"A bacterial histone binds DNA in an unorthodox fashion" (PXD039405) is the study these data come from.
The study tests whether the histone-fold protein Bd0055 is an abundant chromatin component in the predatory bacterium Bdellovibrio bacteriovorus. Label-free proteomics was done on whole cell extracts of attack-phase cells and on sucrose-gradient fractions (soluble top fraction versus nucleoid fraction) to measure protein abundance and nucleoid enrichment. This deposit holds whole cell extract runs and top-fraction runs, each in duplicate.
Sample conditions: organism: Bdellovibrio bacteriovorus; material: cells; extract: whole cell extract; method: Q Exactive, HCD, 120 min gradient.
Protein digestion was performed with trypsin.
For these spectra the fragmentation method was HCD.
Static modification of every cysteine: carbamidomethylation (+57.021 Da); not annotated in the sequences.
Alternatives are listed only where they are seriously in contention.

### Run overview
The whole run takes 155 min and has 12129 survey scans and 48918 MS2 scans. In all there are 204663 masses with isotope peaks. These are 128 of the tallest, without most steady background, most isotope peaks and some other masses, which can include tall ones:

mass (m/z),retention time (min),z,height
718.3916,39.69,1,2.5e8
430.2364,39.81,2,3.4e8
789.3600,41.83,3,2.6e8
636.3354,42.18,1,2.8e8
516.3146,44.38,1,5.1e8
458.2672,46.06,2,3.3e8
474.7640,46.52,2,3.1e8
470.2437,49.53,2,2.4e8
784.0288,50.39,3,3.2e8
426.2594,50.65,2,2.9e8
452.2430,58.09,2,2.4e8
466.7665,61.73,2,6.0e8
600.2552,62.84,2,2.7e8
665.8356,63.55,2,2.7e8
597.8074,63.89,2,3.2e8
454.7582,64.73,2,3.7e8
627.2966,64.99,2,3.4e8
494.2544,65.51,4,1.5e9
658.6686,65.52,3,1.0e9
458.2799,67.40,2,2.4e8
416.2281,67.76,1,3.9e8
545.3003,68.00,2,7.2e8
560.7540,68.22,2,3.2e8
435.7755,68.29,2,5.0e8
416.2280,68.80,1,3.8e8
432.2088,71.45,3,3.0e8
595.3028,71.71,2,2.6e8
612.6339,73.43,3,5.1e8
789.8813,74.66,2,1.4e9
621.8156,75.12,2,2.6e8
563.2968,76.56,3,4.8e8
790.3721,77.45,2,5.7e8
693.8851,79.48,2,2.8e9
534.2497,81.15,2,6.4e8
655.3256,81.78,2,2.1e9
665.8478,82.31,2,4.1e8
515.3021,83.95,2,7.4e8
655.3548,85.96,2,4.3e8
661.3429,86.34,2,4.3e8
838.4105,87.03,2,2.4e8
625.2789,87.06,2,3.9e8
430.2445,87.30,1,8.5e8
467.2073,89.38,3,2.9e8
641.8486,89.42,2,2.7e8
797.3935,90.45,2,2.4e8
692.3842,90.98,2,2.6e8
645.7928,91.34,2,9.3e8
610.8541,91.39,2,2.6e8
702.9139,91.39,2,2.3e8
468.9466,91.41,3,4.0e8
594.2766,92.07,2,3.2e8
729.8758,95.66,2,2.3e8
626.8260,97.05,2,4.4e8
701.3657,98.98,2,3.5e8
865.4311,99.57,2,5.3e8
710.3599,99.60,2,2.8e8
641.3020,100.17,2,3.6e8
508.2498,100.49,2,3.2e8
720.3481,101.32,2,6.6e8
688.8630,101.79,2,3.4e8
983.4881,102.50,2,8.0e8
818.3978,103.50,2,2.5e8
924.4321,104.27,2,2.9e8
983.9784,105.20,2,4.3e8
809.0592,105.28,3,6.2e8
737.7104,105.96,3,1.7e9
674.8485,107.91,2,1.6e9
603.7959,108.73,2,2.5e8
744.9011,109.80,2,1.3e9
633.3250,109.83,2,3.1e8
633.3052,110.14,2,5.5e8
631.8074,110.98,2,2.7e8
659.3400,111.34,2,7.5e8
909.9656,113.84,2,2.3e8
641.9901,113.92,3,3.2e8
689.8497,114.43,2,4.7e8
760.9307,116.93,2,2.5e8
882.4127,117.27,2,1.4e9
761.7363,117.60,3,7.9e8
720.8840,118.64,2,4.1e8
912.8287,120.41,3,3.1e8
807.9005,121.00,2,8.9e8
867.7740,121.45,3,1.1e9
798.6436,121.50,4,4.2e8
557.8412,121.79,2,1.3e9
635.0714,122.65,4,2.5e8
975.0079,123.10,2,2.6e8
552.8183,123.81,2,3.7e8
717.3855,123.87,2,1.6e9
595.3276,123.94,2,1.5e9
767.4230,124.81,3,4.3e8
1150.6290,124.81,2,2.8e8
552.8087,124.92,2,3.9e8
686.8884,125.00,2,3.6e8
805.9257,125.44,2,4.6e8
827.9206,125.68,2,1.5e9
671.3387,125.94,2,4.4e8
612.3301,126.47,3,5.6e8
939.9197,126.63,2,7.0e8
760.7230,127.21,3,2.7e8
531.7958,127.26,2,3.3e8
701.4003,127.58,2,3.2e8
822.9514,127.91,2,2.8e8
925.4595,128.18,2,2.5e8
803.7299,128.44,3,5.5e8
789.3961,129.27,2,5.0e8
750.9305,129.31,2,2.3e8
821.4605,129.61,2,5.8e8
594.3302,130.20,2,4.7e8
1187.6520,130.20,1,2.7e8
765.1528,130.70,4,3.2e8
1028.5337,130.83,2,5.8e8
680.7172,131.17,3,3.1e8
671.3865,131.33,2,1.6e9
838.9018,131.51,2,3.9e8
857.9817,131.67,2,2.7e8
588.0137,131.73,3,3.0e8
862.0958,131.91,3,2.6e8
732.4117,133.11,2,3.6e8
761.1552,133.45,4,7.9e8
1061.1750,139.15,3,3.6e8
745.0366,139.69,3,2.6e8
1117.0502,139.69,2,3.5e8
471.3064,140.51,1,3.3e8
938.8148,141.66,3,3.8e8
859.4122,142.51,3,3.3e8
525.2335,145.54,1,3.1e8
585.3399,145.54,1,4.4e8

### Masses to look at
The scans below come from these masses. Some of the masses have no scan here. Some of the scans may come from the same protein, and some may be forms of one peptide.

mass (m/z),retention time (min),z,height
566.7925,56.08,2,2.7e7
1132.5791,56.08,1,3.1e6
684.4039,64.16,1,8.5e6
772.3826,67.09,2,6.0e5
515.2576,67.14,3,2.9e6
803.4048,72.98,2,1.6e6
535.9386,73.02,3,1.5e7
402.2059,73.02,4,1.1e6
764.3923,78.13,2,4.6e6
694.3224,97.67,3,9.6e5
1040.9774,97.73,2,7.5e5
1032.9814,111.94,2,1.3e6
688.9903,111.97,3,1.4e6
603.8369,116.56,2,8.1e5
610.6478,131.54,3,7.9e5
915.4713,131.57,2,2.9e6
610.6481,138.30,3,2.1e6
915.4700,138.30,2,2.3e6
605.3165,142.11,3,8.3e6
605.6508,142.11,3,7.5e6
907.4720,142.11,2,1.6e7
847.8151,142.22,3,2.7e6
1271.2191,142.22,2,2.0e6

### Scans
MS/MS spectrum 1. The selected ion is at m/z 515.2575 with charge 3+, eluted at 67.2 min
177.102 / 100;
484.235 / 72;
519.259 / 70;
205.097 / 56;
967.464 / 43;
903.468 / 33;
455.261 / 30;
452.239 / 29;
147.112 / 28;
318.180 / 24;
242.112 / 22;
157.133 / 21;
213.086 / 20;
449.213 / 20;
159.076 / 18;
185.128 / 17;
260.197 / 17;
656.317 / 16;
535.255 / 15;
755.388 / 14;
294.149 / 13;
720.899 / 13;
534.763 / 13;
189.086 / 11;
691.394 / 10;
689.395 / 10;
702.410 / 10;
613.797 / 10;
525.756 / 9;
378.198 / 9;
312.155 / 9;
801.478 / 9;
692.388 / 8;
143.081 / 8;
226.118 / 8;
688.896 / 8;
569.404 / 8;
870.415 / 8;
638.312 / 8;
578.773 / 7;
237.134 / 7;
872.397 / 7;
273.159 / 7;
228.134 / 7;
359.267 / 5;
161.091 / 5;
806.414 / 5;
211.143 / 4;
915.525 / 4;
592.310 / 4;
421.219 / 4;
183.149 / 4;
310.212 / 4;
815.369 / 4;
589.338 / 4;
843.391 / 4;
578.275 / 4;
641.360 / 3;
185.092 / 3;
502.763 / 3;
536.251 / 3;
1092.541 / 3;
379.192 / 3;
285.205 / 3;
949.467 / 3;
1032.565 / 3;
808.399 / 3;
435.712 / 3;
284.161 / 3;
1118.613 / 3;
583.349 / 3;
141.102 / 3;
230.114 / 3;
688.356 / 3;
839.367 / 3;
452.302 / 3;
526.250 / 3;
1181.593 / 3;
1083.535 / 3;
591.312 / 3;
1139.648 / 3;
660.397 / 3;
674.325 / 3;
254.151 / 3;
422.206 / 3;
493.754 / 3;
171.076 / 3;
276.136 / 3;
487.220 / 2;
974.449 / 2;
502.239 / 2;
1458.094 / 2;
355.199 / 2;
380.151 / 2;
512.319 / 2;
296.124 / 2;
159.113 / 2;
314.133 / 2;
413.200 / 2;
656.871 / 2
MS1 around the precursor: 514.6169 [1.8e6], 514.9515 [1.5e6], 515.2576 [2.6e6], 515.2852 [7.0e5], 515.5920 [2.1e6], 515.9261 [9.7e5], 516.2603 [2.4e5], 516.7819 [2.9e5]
What each peak is:
177.102 a_2
484.235 y_8++
519.259 y_4
205.097 b_2
967.464 y_8
903.468 y_8-CH4SO
455.261 y_4-CH4SO
452.239 y_8-CH4SO++
147.112 y_1
318.180 b_3
157.133 int LA-CO
213.086 int PD
449.213 int PDVH
159.076 int AS
185.128 int LA
656.317 y_5
755.388 y_6
294.149 y_2
534.763 y_9++
189.086 int ST
613.797 y_11++
525.756 y_9-H2O++
378.198 y_6++
312.155 int PDV
226.118 int PQ
870.415 y_7
237.134 int VH
161.091 int ST-CO
806.414 y_7-CH4SO
578.275 y_10++
185.092 int PD-CO
502.763 y_9-CH4SO++
949.467 y_8-H2O
435.712 y_7++
526.250 y_9-NH3++
674.325 int PDVHPQ
422.206 y_3
171.076 int ST-H2O
276.136 y_2-H2O
502.239 y_4-NH3
296.124 int TPD-H2O
314.133 int TPD
413.200 int TPDV
Candidate peptides:
* GFLASTPDVHPQM[Oxidation]K (very strong)
Source protein: Acyl-coenzyme A dehydrogenase (Bd2174, Q6ML47)

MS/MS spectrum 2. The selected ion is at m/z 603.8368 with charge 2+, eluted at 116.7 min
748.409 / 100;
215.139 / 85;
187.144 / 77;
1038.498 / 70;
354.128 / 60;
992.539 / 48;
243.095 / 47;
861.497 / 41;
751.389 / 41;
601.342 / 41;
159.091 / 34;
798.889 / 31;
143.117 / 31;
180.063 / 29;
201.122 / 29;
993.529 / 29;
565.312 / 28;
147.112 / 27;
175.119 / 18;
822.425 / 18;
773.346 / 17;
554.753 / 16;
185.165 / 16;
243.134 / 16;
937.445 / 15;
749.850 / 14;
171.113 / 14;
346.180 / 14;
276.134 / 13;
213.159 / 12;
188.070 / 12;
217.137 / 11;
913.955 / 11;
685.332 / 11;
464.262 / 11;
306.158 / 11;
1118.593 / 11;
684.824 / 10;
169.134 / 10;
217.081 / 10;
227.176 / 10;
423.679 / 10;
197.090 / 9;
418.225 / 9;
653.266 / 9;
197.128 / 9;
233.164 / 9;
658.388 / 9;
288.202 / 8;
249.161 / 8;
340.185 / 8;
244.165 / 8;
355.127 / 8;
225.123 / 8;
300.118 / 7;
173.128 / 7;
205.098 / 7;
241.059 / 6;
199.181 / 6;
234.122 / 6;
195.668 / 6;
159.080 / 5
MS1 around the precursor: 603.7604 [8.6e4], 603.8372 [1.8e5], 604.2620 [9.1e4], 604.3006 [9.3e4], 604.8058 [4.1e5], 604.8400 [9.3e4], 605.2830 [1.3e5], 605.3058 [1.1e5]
What each peak is:
748.409 y_7
215.139 b_2
187.144 a_2
992.539 y_9
861.497 y_8
601.342 y_6
175.119 y_1
346.180 b_3
197.128 b_2-H2O
288.202 y_2
Candidate peptides:
* TLMIFGQGALR (very strong)
Source protein: Acyl-coenzyme A dehydrogenase (Bd2174, Q6ML47)

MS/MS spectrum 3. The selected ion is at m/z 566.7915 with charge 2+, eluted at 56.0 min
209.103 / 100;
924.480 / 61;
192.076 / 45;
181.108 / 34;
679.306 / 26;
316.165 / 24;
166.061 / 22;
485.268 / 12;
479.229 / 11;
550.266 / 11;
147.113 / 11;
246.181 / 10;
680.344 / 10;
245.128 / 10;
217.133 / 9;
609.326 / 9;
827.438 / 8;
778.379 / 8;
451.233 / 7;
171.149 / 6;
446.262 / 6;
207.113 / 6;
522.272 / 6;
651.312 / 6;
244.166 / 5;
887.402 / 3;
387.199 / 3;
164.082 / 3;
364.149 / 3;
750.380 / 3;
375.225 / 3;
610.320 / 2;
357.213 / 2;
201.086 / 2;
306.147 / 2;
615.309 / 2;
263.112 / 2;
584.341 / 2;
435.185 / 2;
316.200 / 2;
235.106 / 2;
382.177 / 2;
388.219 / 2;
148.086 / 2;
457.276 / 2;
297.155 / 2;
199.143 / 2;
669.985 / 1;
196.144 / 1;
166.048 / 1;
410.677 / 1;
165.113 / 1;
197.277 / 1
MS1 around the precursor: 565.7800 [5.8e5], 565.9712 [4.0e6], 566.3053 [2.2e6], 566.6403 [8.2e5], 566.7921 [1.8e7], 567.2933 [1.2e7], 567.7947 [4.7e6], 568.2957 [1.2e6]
What each peak is:
209.103 b_2
924.480 y_8
181.108 a_2
679.306 int PFAYAE
316.165 int PFA
479.229 int PFAY
550.266 int PFAYA
147.113 y_1
246.181 y_2
245.128 int PF
217.133 int PF-CO
609.326 y_5
827.438 y_7
446.262 y_4
207.113 int AY-CO
522.272 y_9-H2O++
887.402 b_8
364.149 int YAE
375.225 y_3
357.213 y_3-H2O
201.086 int AE
306.147 int AYA
435.185 int AYAE
235.106 int AY
382.177 int FAY
Candidate peptides:
* AHPFAYAEVK (very strong)
Source protein: Acyl-coenzyme A dehydrogenase (Bd2174, Q6ML47)

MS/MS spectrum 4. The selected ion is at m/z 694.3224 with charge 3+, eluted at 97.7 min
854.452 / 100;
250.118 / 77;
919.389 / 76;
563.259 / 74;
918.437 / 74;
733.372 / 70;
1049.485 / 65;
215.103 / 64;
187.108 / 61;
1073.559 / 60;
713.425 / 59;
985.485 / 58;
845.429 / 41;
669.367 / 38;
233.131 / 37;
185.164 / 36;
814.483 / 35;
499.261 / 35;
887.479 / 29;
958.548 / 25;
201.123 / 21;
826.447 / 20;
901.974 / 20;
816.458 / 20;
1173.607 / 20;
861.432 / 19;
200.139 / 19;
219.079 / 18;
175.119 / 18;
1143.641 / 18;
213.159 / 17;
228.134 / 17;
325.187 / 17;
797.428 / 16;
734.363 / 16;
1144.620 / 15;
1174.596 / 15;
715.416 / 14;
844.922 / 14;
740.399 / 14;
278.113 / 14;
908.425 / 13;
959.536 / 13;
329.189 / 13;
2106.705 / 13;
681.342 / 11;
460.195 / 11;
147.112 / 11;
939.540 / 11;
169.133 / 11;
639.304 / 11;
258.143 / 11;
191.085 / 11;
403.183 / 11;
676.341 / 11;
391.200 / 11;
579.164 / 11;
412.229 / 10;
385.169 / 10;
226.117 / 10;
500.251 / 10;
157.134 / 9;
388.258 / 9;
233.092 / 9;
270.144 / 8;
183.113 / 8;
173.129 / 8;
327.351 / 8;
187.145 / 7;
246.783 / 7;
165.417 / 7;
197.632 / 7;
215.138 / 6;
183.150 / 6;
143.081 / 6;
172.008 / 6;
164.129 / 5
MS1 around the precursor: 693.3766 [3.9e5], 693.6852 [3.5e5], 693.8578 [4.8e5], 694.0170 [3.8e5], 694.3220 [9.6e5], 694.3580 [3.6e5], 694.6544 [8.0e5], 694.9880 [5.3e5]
What each peak is:
854.452 y_10-CH4SO
919.389 b_8
563.259 y_5
918.437 y_10
733.372 y_7
1049.485 y_11
985.485 y_11-CH4SO
669.367 y_7-CH4SO
499.261 y_5-CH4SO
861.432 y_9
200.139 a_2
175.119 y_1
228.134 b_2
797.428 y_9-CH4SO
740.399 y_8-CH4SO
329.189 y_3
639.304 y_13++
258.143 int GIS
676.341 y_6
412.229 y_4-CH4SO
Candidate peptides:
* QVINDSM[Oxidation]DIMGGAGISM[Oxidation]GPR (very strong)
Source protein: Acyl-coenzyme A dehydrogenase (Bd2174, Q6ML47)
Probable second peptide in the scan: NYIGMGYHDTITPTVIQR/3 at m/z 693.68, with b_2 278.113, b_3 391.200, y_6 713.425, y_7 814.483, y_10 1143.641

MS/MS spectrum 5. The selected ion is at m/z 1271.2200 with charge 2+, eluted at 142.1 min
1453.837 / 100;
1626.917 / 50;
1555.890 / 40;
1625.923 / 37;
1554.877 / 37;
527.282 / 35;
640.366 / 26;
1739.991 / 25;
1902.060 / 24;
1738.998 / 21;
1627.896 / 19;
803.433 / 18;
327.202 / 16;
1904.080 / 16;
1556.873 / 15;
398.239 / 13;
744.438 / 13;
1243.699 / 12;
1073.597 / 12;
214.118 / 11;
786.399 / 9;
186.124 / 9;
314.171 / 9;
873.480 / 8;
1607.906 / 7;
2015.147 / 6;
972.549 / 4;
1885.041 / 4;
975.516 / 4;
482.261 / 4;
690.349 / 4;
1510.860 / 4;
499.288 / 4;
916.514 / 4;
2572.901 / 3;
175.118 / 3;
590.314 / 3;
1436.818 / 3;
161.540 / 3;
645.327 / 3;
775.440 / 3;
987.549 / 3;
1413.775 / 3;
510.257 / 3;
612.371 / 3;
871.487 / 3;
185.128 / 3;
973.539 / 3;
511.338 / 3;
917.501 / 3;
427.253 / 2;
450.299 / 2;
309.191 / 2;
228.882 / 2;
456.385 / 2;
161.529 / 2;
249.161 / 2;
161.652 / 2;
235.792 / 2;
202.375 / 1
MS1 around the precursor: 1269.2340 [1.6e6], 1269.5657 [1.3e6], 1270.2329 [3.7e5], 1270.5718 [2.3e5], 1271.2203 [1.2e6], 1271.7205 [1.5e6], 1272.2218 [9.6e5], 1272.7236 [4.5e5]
What each peak is:
1453.837 y_14
1626.917 y_16 isotope
1555.890 y_15 isotope
1625.923 y_16
1554.877 y_15
527.282 b_5
640.366 b_6
1739.991 y_17 isotope
1902.060 y_18
1738.998 y_17
803.433 b_7
327.202 b_3
398.239 b_4
744.438 y_7
1243.699 y_12
1073.597 y_10
214.118 b_2
786.399 b_7-NH3
186.124 a_2
314.171 int LAE
873.480 y_8
1607.906 y_16-H2O
2015.147 y_19
972.549 y_9
1885.041 y_18-NH3
499.288 a_5
916.514 b_8
175.118 y_1
1436.818 y_14-NH3
987.549 b_9
510.257 b_5-NH3
612.371 a_6
185.128 int LA
427.253 int LAEI
309.191 b_3-H2O
Candidate peptides:
* NVLAEIYIATPIGITVEGANILTR (very strong)
Source protein: Acyl-coenzyme A dehydrogenase (Bd2174, Q6ML47)

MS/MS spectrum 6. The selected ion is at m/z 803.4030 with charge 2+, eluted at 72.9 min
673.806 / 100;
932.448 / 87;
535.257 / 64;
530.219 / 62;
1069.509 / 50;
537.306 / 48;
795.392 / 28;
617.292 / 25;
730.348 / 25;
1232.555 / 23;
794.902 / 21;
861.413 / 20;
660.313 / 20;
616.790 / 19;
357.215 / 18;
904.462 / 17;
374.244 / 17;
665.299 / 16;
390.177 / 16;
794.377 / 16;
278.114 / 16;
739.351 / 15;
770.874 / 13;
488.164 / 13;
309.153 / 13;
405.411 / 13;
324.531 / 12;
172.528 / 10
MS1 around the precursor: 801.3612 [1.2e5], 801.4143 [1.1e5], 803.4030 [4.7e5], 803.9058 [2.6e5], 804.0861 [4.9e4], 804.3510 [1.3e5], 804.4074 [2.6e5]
What each peak is:
673.806 b_11++
932.448 b_8
535.257 b_9++
530.219 b_4
1069.509 b_9
537.306 y_4
617.292 b_10++ isotope
730.348 b_12++
1232.555 b_10
794.902 precursor-NH3++
861.413 b_7
616.790 b_10++
357.215 y_3-NH3
374.244 y_3
665.299 b_11-NH3++
278.114 int YN
Candidate peptides:
* REEDLAFAHYNLK (very strong)
Source protein: Acyl-coenzyme A dehydrogenase (Bd2174, Q6ML47)

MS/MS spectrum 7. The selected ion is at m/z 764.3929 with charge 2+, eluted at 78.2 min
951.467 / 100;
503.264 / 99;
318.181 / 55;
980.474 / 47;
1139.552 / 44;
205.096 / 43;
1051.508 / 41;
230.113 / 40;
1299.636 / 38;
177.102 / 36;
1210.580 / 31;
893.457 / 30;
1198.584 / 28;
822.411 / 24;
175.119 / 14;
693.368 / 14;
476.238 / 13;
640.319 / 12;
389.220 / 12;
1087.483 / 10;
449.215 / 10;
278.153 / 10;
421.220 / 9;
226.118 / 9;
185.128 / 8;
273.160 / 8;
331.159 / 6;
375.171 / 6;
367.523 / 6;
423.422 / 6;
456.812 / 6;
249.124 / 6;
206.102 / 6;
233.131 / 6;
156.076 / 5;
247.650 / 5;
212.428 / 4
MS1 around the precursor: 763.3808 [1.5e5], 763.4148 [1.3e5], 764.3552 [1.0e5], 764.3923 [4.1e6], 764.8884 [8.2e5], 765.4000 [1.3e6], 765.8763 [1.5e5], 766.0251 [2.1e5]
Against scan 1, this peptide measures about 15.98 Da lighter. Shared peaks include scan 1's b_2 and b_3. Moved by the same mass, divided by the ion's charge: that scan's y_8 to 951.467, y_8++ to 476.238.
What each peak is:
951.467 y_8
503.264 y_4
318.181 b_3
1139.552 y_10
205.096 b_2
177.102 a_2
1210.580 y_11
476.238 y_8++
640.319 y_5
389.220 b_4
449.215 int PDVH
278.153 y_2
226.118 int PQ
185.128 int LA
206.102 b_2 isotope
Candidate peptides:
* GFLASTPDVHPQMK (strong)
Source protein: Acyl-coenzyme A dehydrogenase (Bd2174, Q6ML47)

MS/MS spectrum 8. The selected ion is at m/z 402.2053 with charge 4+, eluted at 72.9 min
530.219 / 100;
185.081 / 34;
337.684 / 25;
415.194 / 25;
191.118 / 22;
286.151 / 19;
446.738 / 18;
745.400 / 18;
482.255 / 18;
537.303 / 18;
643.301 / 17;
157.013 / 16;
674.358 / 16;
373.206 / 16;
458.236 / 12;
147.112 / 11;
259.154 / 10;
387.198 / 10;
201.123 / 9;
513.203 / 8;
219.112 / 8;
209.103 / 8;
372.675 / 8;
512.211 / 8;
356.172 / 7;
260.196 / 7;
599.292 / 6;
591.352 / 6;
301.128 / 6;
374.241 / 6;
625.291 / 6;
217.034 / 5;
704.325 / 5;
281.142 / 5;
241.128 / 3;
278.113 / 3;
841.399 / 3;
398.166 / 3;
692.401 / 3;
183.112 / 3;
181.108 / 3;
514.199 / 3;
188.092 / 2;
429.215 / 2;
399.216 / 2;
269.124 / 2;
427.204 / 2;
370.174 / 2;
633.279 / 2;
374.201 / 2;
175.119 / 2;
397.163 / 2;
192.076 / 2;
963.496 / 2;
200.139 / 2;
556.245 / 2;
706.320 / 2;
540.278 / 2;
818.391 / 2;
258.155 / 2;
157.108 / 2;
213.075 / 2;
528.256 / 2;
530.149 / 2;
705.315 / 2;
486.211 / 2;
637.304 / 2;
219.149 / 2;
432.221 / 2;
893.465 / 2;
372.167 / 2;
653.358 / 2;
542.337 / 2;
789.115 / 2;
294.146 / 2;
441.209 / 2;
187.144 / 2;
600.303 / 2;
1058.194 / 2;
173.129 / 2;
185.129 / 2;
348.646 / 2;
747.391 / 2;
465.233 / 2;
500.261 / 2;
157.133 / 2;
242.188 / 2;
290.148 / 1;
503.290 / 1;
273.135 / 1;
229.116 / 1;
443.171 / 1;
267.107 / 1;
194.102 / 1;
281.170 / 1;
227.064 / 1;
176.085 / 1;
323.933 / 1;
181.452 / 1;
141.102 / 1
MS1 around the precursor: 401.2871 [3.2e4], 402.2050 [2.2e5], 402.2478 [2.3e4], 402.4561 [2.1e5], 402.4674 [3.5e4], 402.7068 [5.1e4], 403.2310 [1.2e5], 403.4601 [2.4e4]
The same neutral mass as scan 6, in a different charge state and at about the same time. Shared peaks include that scan's b_4, y_3 and y_4.
What each peak is:
530.219 b_4
337.684 y_5++
415.194 b_3
191.118 int AF-CO
286.151 b_2
446.738 y_7++
745.400 y_6
482.255 y_8++
537.303 y_4
643.301 b_5
674.358 y_5
373.206 y_6++
147.112 y_1
387.198 a_3
201.123 int DL-CO
219.112 int AF
209.103 int AH
512.211 b_4-H2O
356.172 int FAH
260.196 y_2
301.128 int HY
374.241 y_3
625.291 b_5-H2O
278.113 int YN
398.166 b_3-NH3
181.108 int AH-CO
269.124 b_2-NH3
963.496 y_8
258.155 a_2
528.256 int HYNL
486.211 int AHYN
372.167 int AHY
185.129 int LA
157.133 int LA-CO
242.188 y_2-H2O
290.148 int AFA
273.135 int HY-CO
229.116 int DL
Candidate peptides:
* REEDLAFAHYNLK (very strong)
Source protein: Acyl-coenzyme A dehydrogenase (Bd2174, Q6ML47)

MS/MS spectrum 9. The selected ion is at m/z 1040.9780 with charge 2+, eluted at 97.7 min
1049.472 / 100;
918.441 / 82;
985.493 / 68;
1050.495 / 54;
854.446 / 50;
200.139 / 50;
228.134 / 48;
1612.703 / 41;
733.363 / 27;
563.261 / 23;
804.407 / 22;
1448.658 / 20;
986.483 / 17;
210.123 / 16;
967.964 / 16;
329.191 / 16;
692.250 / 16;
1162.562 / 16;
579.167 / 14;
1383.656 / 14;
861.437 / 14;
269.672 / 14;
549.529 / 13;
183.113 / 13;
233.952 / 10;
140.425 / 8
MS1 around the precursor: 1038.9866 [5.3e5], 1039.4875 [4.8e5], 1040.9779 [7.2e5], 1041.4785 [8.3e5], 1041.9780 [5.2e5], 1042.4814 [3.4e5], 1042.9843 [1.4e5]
The same neutral mass as scan 4, at another charge and at about the same time. The peaks in common include scan 4's b_2, y_3, y_5, y_7, y_9, y_10 and y_11.
What each peak is:
1049.472 y_11
918.441 y_10
854.446 y_10-CH4SO
200.139 a_2
228.134 b_2
733.363 y_7
563.261 y_5
804.407 y_8
210.123 b_2-H2O
329.191 y_3
1162.562 y_12
861.437 y_9
Candidate peptides:
* QVINDSM[Oxidation]DIMGGAGISM[Oxidation]GPR (strong)
Source protein: Acyl-coenzyme A dehydrogenase (Bd2174, Q6ML47)

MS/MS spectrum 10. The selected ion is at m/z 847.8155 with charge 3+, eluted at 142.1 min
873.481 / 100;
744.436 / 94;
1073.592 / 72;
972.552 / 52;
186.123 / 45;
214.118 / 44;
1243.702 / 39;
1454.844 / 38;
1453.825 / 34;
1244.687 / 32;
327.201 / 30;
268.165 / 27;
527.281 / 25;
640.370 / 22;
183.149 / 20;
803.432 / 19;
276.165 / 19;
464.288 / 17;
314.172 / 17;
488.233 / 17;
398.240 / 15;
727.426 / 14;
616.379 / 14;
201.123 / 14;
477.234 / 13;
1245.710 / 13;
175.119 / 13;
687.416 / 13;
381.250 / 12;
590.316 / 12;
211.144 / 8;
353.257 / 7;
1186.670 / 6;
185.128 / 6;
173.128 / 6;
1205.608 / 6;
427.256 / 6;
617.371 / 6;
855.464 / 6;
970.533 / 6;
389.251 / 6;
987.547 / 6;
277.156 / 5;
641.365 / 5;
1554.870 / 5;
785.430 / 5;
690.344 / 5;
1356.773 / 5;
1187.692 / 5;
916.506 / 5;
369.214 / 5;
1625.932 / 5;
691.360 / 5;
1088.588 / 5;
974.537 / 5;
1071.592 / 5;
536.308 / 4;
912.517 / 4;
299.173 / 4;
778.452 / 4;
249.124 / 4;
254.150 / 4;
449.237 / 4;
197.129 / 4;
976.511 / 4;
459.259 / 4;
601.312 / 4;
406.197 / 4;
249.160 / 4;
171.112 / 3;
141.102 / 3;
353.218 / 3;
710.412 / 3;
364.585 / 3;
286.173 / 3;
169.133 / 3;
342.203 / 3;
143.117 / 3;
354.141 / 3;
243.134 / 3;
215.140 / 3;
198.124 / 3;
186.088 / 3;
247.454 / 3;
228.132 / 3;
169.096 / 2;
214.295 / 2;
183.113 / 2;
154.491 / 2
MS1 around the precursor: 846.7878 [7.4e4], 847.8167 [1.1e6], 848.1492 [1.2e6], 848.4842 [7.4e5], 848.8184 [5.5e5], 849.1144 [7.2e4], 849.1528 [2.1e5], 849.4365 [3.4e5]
The same neutral mass as scan 5, in a different charge state and at about the same time. The peaks in common include that scan's y_7, y_8, y_9, y_10, y_12, y_14, y_15 and y_16.
What each peak is:
873.481 y_8
744.436 y_7
1073.592 y_10
972.552 y_9
186.123 a_2
214.118 b_2
1243.702 y_12
1453.825 y_14
327.201 b_3
268.165 int PIG
527.281 b_5
640.370 b_6
183.149 int PI-CO
803.432 b_7
276.165 y_2
314.172 int LAE
398.240 b_4
727.426 y_14++
616.379 y_5
201.123 int TV
477.234 int AEIY
175.119 y_1
687.416 y_6
381.250 int PIGI
211.144 int PI
1186.670 y_11
185.128 int LA
173.128 int TV-CO
427.256 int LAEI
855.464 y_8-H2O
970.533 b_9-NH3
389.251 y_3
987.547 b_9
277.156 int IY
1554.870 y_15
785.430 b_7-H2O
1356.773 y_13
916.506 b_8
369.214 int TPIG
1625.932 y_16
1088.588 b_10
1071.592 b_10-NH3
299.173 int ANI
449.237 int YIAT
197.129 int IT-H2O
406.197 int EIY
249.160 int IY-CO
171.112 int IG
143.117 int IG-CO
243.134 int EI
215.140 int IT
186.088 int AN
228.132 int NI
183.113 int TV-H2O
Candidate peptides:
* NVLAEIYIATPIGITVEGANILTR (very strong)
Source protein: Acyl-coenzyme A dehydrogenase (Bd2174, Q6ML47)

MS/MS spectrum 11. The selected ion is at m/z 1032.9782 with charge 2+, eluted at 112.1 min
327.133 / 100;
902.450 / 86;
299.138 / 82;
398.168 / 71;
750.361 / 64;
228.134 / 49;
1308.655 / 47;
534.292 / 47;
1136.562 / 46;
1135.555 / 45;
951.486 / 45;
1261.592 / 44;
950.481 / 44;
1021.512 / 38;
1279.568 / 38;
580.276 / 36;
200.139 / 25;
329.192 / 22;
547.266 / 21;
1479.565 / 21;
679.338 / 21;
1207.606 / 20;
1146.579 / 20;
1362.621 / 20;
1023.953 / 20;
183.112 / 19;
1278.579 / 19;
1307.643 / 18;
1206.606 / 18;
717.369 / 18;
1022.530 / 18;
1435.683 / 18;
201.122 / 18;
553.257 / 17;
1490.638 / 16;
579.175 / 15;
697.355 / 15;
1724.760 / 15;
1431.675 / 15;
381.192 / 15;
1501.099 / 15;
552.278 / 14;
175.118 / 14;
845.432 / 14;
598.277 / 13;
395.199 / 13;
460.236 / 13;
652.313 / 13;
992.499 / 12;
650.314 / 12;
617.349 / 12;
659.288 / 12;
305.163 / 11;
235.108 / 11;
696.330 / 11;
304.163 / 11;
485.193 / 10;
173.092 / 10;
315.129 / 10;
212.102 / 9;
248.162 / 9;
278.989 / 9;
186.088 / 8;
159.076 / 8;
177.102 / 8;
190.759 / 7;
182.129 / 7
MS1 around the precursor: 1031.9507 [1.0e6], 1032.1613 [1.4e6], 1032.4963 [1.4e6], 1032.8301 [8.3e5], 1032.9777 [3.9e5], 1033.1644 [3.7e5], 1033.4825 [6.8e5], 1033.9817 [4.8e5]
Compared with scan 9, the neutral mass is about 16.00 Da lighter. Recurring here: scan 9's b_2 and y_3. Shifted by that mass: scan 9's y_5 to 547.266, y_7 to 717.369, y_9 to 845.432, y_10 to 902.450, y_12 to 1146.579.
What each peak is:
902.450 y_10
228.134 b_2
1261.592 y_13
200.139 a_2
329.192 y_3
547.266 y_5
1146.579 y_12
717.369 y_7
553.257 b_5-NH3
1724.760 y_17
1431.675 y_15-CH4SO
552.278 b_5-H2O
175.118 y_1
845.432 y_9
460.236 y_4
186.088 int GGA
Candidate peptides:
* QVINDSM[Oxidation]DIMGGAGISMGPR (very strong)
Source protein: Acyl-coenzyme A dehydrogenase (Bd2174, Q6ML47)
Probable second peptide in the scan: YYAVTVANDGTVTMATGATANATVTDANTTK/3 at m/z 1031.83, with y_2 248.162, b_2 327.133, b_3 398.168, y_5 534.292, b_6 697.355, y_7 750.361, y_9 950.481, y_10 1021.512, y_11 1135.555, y_13 1307.643

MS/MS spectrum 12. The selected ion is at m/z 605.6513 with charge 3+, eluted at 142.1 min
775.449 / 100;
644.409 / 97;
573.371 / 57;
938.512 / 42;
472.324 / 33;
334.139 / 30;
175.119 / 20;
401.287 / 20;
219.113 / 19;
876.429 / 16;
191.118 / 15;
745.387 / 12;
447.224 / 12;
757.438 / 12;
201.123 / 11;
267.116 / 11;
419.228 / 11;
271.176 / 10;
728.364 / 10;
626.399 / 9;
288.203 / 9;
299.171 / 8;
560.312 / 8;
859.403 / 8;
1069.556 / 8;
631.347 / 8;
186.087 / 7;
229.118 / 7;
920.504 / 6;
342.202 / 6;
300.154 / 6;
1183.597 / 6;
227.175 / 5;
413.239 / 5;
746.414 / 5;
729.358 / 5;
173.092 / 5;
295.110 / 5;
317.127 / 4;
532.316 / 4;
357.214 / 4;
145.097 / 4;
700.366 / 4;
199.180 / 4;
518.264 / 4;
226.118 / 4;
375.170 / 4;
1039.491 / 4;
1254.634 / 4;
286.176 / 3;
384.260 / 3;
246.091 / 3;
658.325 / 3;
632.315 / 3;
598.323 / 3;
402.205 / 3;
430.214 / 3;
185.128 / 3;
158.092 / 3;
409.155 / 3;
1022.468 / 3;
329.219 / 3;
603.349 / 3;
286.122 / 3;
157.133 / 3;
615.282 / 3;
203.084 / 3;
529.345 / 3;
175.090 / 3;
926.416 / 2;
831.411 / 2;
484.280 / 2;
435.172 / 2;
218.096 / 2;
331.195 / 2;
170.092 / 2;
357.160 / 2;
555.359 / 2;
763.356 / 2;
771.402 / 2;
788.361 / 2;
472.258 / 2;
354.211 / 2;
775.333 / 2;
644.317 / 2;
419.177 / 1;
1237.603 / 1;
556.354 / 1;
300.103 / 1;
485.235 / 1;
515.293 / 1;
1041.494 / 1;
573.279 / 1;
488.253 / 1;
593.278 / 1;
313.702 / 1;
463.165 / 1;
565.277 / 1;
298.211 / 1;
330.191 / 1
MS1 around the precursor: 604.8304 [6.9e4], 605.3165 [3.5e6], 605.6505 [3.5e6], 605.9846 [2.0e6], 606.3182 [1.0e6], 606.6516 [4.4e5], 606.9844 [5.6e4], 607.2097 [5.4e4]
What each peak is:
775.449 y_7
644.409 y_6
573.371 y_5
938.512 y_8
472.324 y_4
334.139 b_3
175.119 y_1
401.287 y_3
219.113 b_2
876.429 b_8
191.118 a_2
745.387 b_7
447.224 b_4
757.438 y_7-H2O
201.123 int DI-CO
267.116 int MY-CO
419.228 a_4
271.176 y_2-NH3
728.364 b_7-NH3
626.399 y_6-H2O
288.203 y_2
299.171 int LAN
560.312 b_5
859.403 b_8-NH3
1069.556 y_9
631.347 b_6
186.087 int AN
229.118 int DI
920.504 y_8-H2O
342.202 int DIL
300.154 int ADI
1183.597 y_10
227.175 int IL
413.239 int ADIL
173.092 int AT
295.110 int MY
317.127 int ANM
532.316 a_5
357.214 int ATAI
145.097 int AT-CO
199.180 int IL-CO
375.170 int MATA
1039.491 b_9
1254.634 y_11
286.176 int TAI
384.260 y_3-NH3
246.091 int NM
430.214 int LANM
185.128 int LA
158.092 y_1-NH3
409.155 int NMY
1022.468 b_9-NH3
603.349 a_6
157.133 int LA-CO
203.084 int MA
175.090 int MA-CO
218.096 int NM-CO
555.359 y_5-H2O
1237.603 y_11-NH3
313.702 y_6-H2O++
298.211 int ILA
Candidate peptides:
* FADILANMYMATAILR picked at isotope +1 (very strong)
Source protein: Acyl-coenzyme A dehydrogenase (Bd2174, Q6ML47)

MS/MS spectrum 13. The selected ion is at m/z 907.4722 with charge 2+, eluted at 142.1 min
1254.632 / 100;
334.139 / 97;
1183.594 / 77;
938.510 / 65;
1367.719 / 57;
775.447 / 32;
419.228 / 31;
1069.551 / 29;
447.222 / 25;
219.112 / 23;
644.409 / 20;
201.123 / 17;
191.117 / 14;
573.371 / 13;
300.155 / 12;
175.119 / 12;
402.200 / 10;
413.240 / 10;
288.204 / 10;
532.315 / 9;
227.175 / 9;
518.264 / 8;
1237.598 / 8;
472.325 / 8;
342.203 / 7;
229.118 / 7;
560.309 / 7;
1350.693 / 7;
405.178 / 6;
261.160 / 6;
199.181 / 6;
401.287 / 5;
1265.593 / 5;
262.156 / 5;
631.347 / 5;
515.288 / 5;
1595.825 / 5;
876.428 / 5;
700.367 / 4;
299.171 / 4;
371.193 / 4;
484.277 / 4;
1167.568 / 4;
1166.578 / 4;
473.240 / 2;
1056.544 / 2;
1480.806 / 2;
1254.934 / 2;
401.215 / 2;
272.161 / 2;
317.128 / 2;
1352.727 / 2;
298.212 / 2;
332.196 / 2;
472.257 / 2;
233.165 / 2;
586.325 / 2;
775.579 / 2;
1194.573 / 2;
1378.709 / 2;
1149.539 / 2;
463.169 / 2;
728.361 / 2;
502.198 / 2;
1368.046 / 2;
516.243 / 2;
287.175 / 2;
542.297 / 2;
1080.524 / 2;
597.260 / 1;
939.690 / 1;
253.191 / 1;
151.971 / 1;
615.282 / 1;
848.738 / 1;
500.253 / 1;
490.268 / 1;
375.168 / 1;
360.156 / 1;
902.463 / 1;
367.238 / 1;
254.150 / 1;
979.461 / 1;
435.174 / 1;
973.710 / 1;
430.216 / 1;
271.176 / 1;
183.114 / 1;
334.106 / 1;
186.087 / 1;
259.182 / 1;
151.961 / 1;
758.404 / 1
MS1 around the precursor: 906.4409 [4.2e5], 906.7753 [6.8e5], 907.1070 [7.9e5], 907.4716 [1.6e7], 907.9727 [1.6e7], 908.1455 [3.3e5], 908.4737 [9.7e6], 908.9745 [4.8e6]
What each peak is:
1254.632 y_11
334.139 b_3
1183.594 y_10
938.510 y_8
1367.719 y_12
775.447 y_7
419.228 a_4
1069.551 y_9
447.222 b_4
219.112 b_2
644.409 y_6
201.123 int DI-CO
191.117 a_2
573.371 y_5
300.155 int ADI
175.119 y_1
413.240 int ADIL
288.204 y_2
532.315 a_5
227.175 int IL
1237.598 y_11-NH3
472.325 y_4
342.203 int DIL
229.118 int DI
560.309 b_5
1350.693 y_12-NH3
199.181 int IL-CO
401.287 y_3
631.347 b_6
1595.825 y_14
876.428 b_8
299.171 int LAN
1166.578 y_10-NH3
1480.806 y_13
317.128 int ANM
298.212 int ILA
728.361 b_7-NH3
542.297 b_5-H2O
375.168 int MATA
271.176 y_2-NH3
186.087 int AN
Candidate peptides:
* FADILANMYMATAILR (very strong)
Source protein: Acyl-coenzyme A dehydrogenase (Bd2174, Q6ML47)

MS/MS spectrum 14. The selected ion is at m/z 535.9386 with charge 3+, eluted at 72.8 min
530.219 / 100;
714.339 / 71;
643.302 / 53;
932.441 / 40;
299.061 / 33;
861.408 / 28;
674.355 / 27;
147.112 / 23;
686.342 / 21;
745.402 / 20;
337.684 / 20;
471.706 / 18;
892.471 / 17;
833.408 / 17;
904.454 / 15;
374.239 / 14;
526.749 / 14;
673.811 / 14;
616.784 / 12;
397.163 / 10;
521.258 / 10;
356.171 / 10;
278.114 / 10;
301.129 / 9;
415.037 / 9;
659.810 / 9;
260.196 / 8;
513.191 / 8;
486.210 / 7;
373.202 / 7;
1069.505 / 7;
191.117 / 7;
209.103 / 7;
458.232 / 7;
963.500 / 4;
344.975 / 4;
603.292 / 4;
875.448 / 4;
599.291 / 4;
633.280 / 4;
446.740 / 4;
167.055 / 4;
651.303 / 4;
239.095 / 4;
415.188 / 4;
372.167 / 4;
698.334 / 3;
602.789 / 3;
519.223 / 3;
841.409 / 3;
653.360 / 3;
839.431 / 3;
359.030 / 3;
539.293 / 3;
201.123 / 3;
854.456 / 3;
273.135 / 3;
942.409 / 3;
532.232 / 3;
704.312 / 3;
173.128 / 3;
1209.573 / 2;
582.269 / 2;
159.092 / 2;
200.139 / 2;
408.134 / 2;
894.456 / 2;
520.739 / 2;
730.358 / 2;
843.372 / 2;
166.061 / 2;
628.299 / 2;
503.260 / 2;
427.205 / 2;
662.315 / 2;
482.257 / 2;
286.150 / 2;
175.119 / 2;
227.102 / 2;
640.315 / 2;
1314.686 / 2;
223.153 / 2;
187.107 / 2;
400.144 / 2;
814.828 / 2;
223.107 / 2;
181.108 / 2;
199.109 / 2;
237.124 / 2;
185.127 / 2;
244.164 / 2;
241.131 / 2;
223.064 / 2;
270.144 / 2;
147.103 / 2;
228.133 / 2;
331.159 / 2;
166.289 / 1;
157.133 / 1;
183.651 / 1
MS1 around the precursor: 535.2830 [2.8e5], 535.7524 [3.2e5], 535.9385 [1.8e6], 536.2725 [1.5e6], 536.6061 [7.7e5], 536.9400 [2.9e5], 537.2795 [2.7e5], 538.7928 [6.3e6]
Same neutral mass as scan 8, in a different charge state and at about the same time. Recurring here: that scan's y_3, y_5, y_5++, y_6, y_6++, y_7++, y_8 and y_8++.
What each peak is:
530.219 b_4
714.339 b_6
643.302 b_5
932.441 b_8
861.408 b_7
674.355 y_5
147.112 y_1
686.342 a_6
745.402 y_6
337.684 y_5++
892.471 y_7
833.408 a_7
904.454 a_8
374.239 y_3
526.749 b_9-NH3++
673.811 b_11++
616.784 b_10++
356.171 int FAH
278.114 int YN
301.129 int HY
260.196 y_2
513.191 b_4-NH3
486.210 int AHYN
373.202 y_6++
1069.505 b_9
209.103 int AH
963.500 y_8
875.448 y_7-NH3
446.740 y_7++
415.188 b_3
372.167 int AHY
273.135 int HY-CO
200.139 int NL-CO
730.358 b_12++
427.205 int AFAH
482.257 y_8++
286.150 b_2
181.108 int AH-CO
185.127 int LA
228.133 int NL
157.133 int LA-CO
Candidate peptides:
* REEDLAFAHYNLK (very strong)
Source protein: Acyl-coenzyme A dehydrogenase (Bd2174, Q6ML47)

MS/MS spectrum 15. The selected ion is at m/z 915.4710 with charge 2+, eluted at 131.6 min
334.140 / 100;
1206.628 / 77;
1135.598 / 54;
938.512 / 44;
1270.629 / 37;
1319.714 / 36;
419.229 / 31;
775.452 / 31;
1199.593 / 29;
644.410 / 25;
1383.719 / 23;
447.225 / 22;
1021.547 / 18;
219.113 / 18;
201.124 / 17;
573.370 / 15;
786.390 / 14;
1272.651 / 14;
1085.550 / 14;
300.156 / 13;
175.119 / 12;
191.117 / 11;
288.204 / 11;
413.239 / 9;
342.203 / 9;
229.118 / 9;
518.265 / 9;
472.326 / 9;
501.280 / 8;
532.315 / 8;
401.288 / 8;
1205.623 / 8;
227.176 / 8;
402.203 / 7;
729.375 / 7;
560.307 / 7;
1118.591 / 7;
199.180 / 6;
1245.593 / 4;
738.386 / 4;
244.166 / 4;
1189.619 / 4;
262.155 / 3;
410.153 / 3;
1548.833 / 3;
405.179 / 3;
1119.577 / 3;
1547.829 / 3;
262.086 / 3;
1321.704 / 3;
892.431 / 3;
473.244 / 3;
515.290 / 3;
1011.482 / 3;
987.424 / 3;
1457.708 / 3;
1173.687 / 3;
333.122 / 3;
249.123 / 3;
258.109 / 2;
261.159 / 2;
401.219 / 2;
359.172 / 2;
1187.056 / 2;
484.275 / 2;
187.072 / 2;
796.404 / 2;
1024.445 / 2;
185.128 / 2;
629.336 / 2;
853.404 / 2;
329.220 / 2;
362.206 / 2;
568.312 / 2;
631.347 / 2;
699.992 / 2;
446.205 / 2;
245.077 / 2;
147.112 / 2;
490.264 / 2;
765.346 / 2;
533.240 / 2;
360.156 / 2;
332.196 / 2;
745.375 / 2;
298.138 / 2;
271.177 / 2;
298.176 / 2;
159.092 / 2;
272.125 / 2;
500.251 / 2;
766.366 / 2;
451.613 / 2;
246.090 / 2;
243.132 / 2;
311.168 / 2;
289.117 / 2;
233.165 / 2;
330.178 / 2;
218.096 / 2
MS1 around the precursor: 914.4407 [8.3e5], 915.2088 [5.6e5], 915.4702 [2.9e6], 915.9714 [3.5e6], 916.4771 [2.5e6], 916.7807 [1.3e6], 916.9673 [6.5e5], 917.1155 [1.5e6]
Relative to scan 13, the neutral mass is about 16.00 Da heavier. Recurring here: that scan's y_1, y_2, y_3, y_4, y_5, y_6, y_7 and y_8. Shifted by that mass: scan 13's b_8 to 892.431, y_9 to 1085.550, y_10 to 1199.593, y_11 to 1270.629, y_12 to 1383.719.
What each peak is:
334.140 b_3
1206.628 y_11-CH4SO
1135.598 y_10-CH4SO
938.512 y_8
1270.629 y_11
1319.714 y_12-CH4SO
419.229 a_4
775.452 y_7
1199.593 y_10
644.410 y_6
1383.719 y_12
447.225 b_4
1021.547 y_9-CH4SO
219.113 b_2
201.124 int DI-CO
573.370 y_5
1085.550 y_9
300.156 int ADI
175.119 y_1
191.117 a_2
288.204 y_2
413.239 int ADIL
342.203 int DIL
229.118 int DI
472.326 y_4
532.315 a_5
401.288 y_3
227.176 int IL
560.307 b_5
199.180 int IL-CO
1548.833 y_14-CH4SO isotope
1547.829 y_14-CH4SO
262.086 int NM[Oxidation]
892.431 b_8
333.122 int ANM[Oxidation]
187.072 int AD
185.128 int LA
631.347 b_6
446.205 int LANM[Oxidation]
271.177 y_2-NH3
Candidate peptides:
* FADILANM[Oxidation]YMATAILR (very strong)
Source protein: Acyl-coenzyme A dehydrogenase (Bd2174, Q6ML47)

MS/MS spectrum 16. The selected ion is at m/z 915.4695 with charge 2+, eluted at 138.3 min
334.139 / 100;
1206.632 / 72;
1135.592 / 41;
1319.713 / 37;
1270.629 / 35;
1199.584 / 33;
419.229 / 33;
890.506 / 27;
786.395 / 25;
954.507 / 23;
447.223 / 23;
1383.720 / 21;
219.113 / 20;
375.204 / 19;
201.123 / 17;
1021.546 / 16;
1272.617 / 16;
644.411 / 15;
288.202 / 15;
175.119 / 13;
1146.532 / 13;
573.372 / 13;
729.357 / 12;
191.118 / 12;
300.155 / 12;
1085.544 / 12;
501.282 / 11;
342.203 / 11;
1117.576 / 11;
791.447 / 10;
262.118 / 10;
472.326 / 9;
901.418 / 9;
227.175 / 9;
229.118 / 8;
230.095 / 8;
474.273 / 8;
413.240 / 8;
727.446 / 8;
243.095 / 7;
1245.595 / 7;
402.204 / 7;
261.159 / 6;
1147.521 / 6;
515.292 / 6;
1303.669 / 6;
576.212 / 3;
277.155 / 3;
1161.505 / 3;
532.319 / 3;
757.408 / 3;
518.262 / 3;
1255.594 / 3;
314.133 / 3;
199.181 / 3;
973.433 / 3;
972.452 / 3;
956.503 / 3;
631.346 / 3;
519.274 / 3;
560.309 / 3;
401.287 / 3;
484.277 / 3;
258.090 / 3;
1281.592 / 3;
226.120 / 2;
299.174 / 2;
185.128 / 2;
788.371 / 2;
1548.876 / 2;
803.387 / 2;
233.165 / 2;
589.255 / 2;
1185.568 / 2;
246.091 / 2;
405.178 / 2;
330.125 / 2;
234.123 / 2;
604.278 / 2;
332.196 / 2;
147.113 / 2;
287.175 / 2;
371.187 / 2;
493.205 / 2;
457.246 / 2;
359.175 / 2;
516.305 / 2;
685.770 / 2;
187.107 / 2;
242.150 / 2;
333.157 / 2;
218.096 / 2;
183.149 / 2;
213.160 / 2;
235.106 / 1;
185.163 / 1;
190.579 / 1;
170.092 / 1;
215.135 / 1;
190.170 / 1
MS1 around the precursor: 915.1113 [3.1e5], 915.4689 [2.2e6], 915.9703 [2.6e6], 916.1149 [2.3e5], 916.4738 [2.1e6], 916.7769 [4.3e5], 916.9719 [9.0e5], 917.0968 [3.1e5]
Same precursor as scan 15, but 7 min later. A modification may sit on another residue here, which would move the fragments between the two sites. Shared peaks include scan 15's y_3, y_4, y_5, y_6, y_9, y_10, y_11 and y_12.
What each peak is:
334.139 b_3
1206.632 y_11-CH4SO
1135.592 y_10-CH4SO
1319.713 y_12-CH4SO
1270.629 y_11
1199.584 y_10
419.229 a_4
890.506 y_8-CH4SO
954.507 y_8
447.223 b_4
1383.720 y_12
219.113 b_2
1021.546 y_9-CH4SO
644.411 y_6
288.202 y_2
175.119 y_1
573.372 y_5
191.118 a_2
300.155 int ADI
1085.544 y_9
342.203 int DIL
791.447 y_7
472.326 y_4
413.240 int ADIL
727.446 y_7-CH4SO
631.346 b_6
560.309 b_5
401.287 y_3
299.174 int LAN
Candidate peptides:
* FADILANMYM[Oxidation]ATAILR (very strong)
Source protein: Acyl-coenzyme A dehydrogenase (Bd2174, Q6ML47)
Probable second peptide in the scan: NMITGAAQM[Oxidation]DGAILVVSSADGPMPQTR/3 at m/z 916.45, with b_2 246.091, b_3 359.175, y_4 501.282, y_7 786.395, y_8 901.418, y_9 972.452, y_12 1245.595

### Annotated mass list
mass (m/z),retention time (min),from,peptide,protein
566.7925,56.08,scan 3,AHPFAYAEVK,Acyl-coenzyme A dehydrogenase (Q6ML47)
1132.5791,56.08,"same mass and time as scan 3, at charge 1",AHPFAYAEVK,Acyl-coenzyme A dehydrogenase (Q6ML47)
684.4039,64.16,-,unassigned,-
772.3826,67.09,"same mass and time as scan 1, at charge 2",GFLASTPDVHPQM[Oxidation]K,Acyl-coenzyme A dehydrogenase (Q6ML47)
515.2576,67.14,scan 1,GFLASTPDVHPQM[Oxidation]K,Acyl-coenzyme A dehydrogenase (Q6ML47)
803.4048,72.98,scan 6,REEDLAFAHYNLK,Acyl-coenzyme A dehydrogenase (Q6ML47)
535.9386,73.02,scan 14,REEDLAFAHYNLK,Acyl-coenzyme A dehydrogenase (Q6ML47)
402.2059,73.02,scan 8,REEDLAFAHYNLK,Acyl-coenzyme A dehydrogenase (Q6ML47)
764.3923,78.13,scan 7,GFLASTPDVHPQMK,Acyl-coenzyme A dehydrogenase (Q6ML47)
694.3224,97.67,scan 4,QVINDSM[Oxidation]DIMGGAGISM[Oxidation]GPR,Acyl-coenzyme A dehydrogenase (Q6ML47)
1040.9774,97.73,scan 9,QVINDSM[Oxidation]DIMGGAGISM[Oxidation]GPR,Acyl-coenzyme A dehydrogenase (Q6ML47)
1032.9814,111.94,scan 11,QVINDSM[Oxidation]DIMGGAGISMGPR,Acyl-coenzyme A dehydrogenase (Q6ML47)
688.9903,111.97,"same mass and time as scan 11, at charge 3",QVINDSM[Oxidation]DIMGGAGISMGPR,Acyl-coenzyme A dehydrogenase (Q6ML47)
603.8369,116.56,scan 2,TLMIFGQGALR,Acyl-coenzyme A dehydrogenase (Q6ML47)
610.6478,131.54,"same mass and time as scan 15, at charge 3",FADILANM[Oxidation]YMATAILR,Acyl-coenzyme A dehydrogenase (Q6ML47)
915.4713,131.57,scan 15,FADILANM[Oxidation]YMATAILR,Acyl-coenzyme A dehydrogenase (Q6ML47)
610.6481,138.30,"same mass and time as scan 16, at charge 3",FADILANMYM[Oxidation]ATAILR,Acyl-coenzyme A dehydrogenase (Q6ML47)
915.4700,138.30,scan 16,FADILANMYM[Oxidation]ATAILR,Acyl-coenzyme A dehydrogenase (Q6ML47)
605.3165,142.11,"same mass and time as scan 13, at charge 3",FADILANMYMATAILR,Acyl-coenzyme A dehydrogenase (Q6ML47)
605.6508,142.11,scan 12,FADILANMYMATAILR picked at isotope +1,Acyl-coenzyme A dehydrogenase (Q6ML47)
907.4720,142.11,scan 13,FADILANMYMATAILR,Acyl-coenzyme A dehydrogenase (Q6ML47)
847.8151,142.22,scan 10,NVLAEIYIATPIGITVEGANILTR,Acyl-coenzyme A dehydrogenase (Q6ML47)
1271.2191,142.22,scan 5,NVLAEIYIATPIGITVEGANILTR,Acyl-coenzyme A dehydrogenase (Q6ML47)

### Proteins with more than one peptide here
- Scans 1, 2, 3, 4, 5, 6, 7, 8, 9, 10, 11, 12, 13, 14, 15 and 16: 7 peptides of Acyl-coenzyme A dehydrogenase (Bd2174, Q6ML47). These scans cover residues 470-534, 570-583, 621-636 and 644-656 of its 816 residues.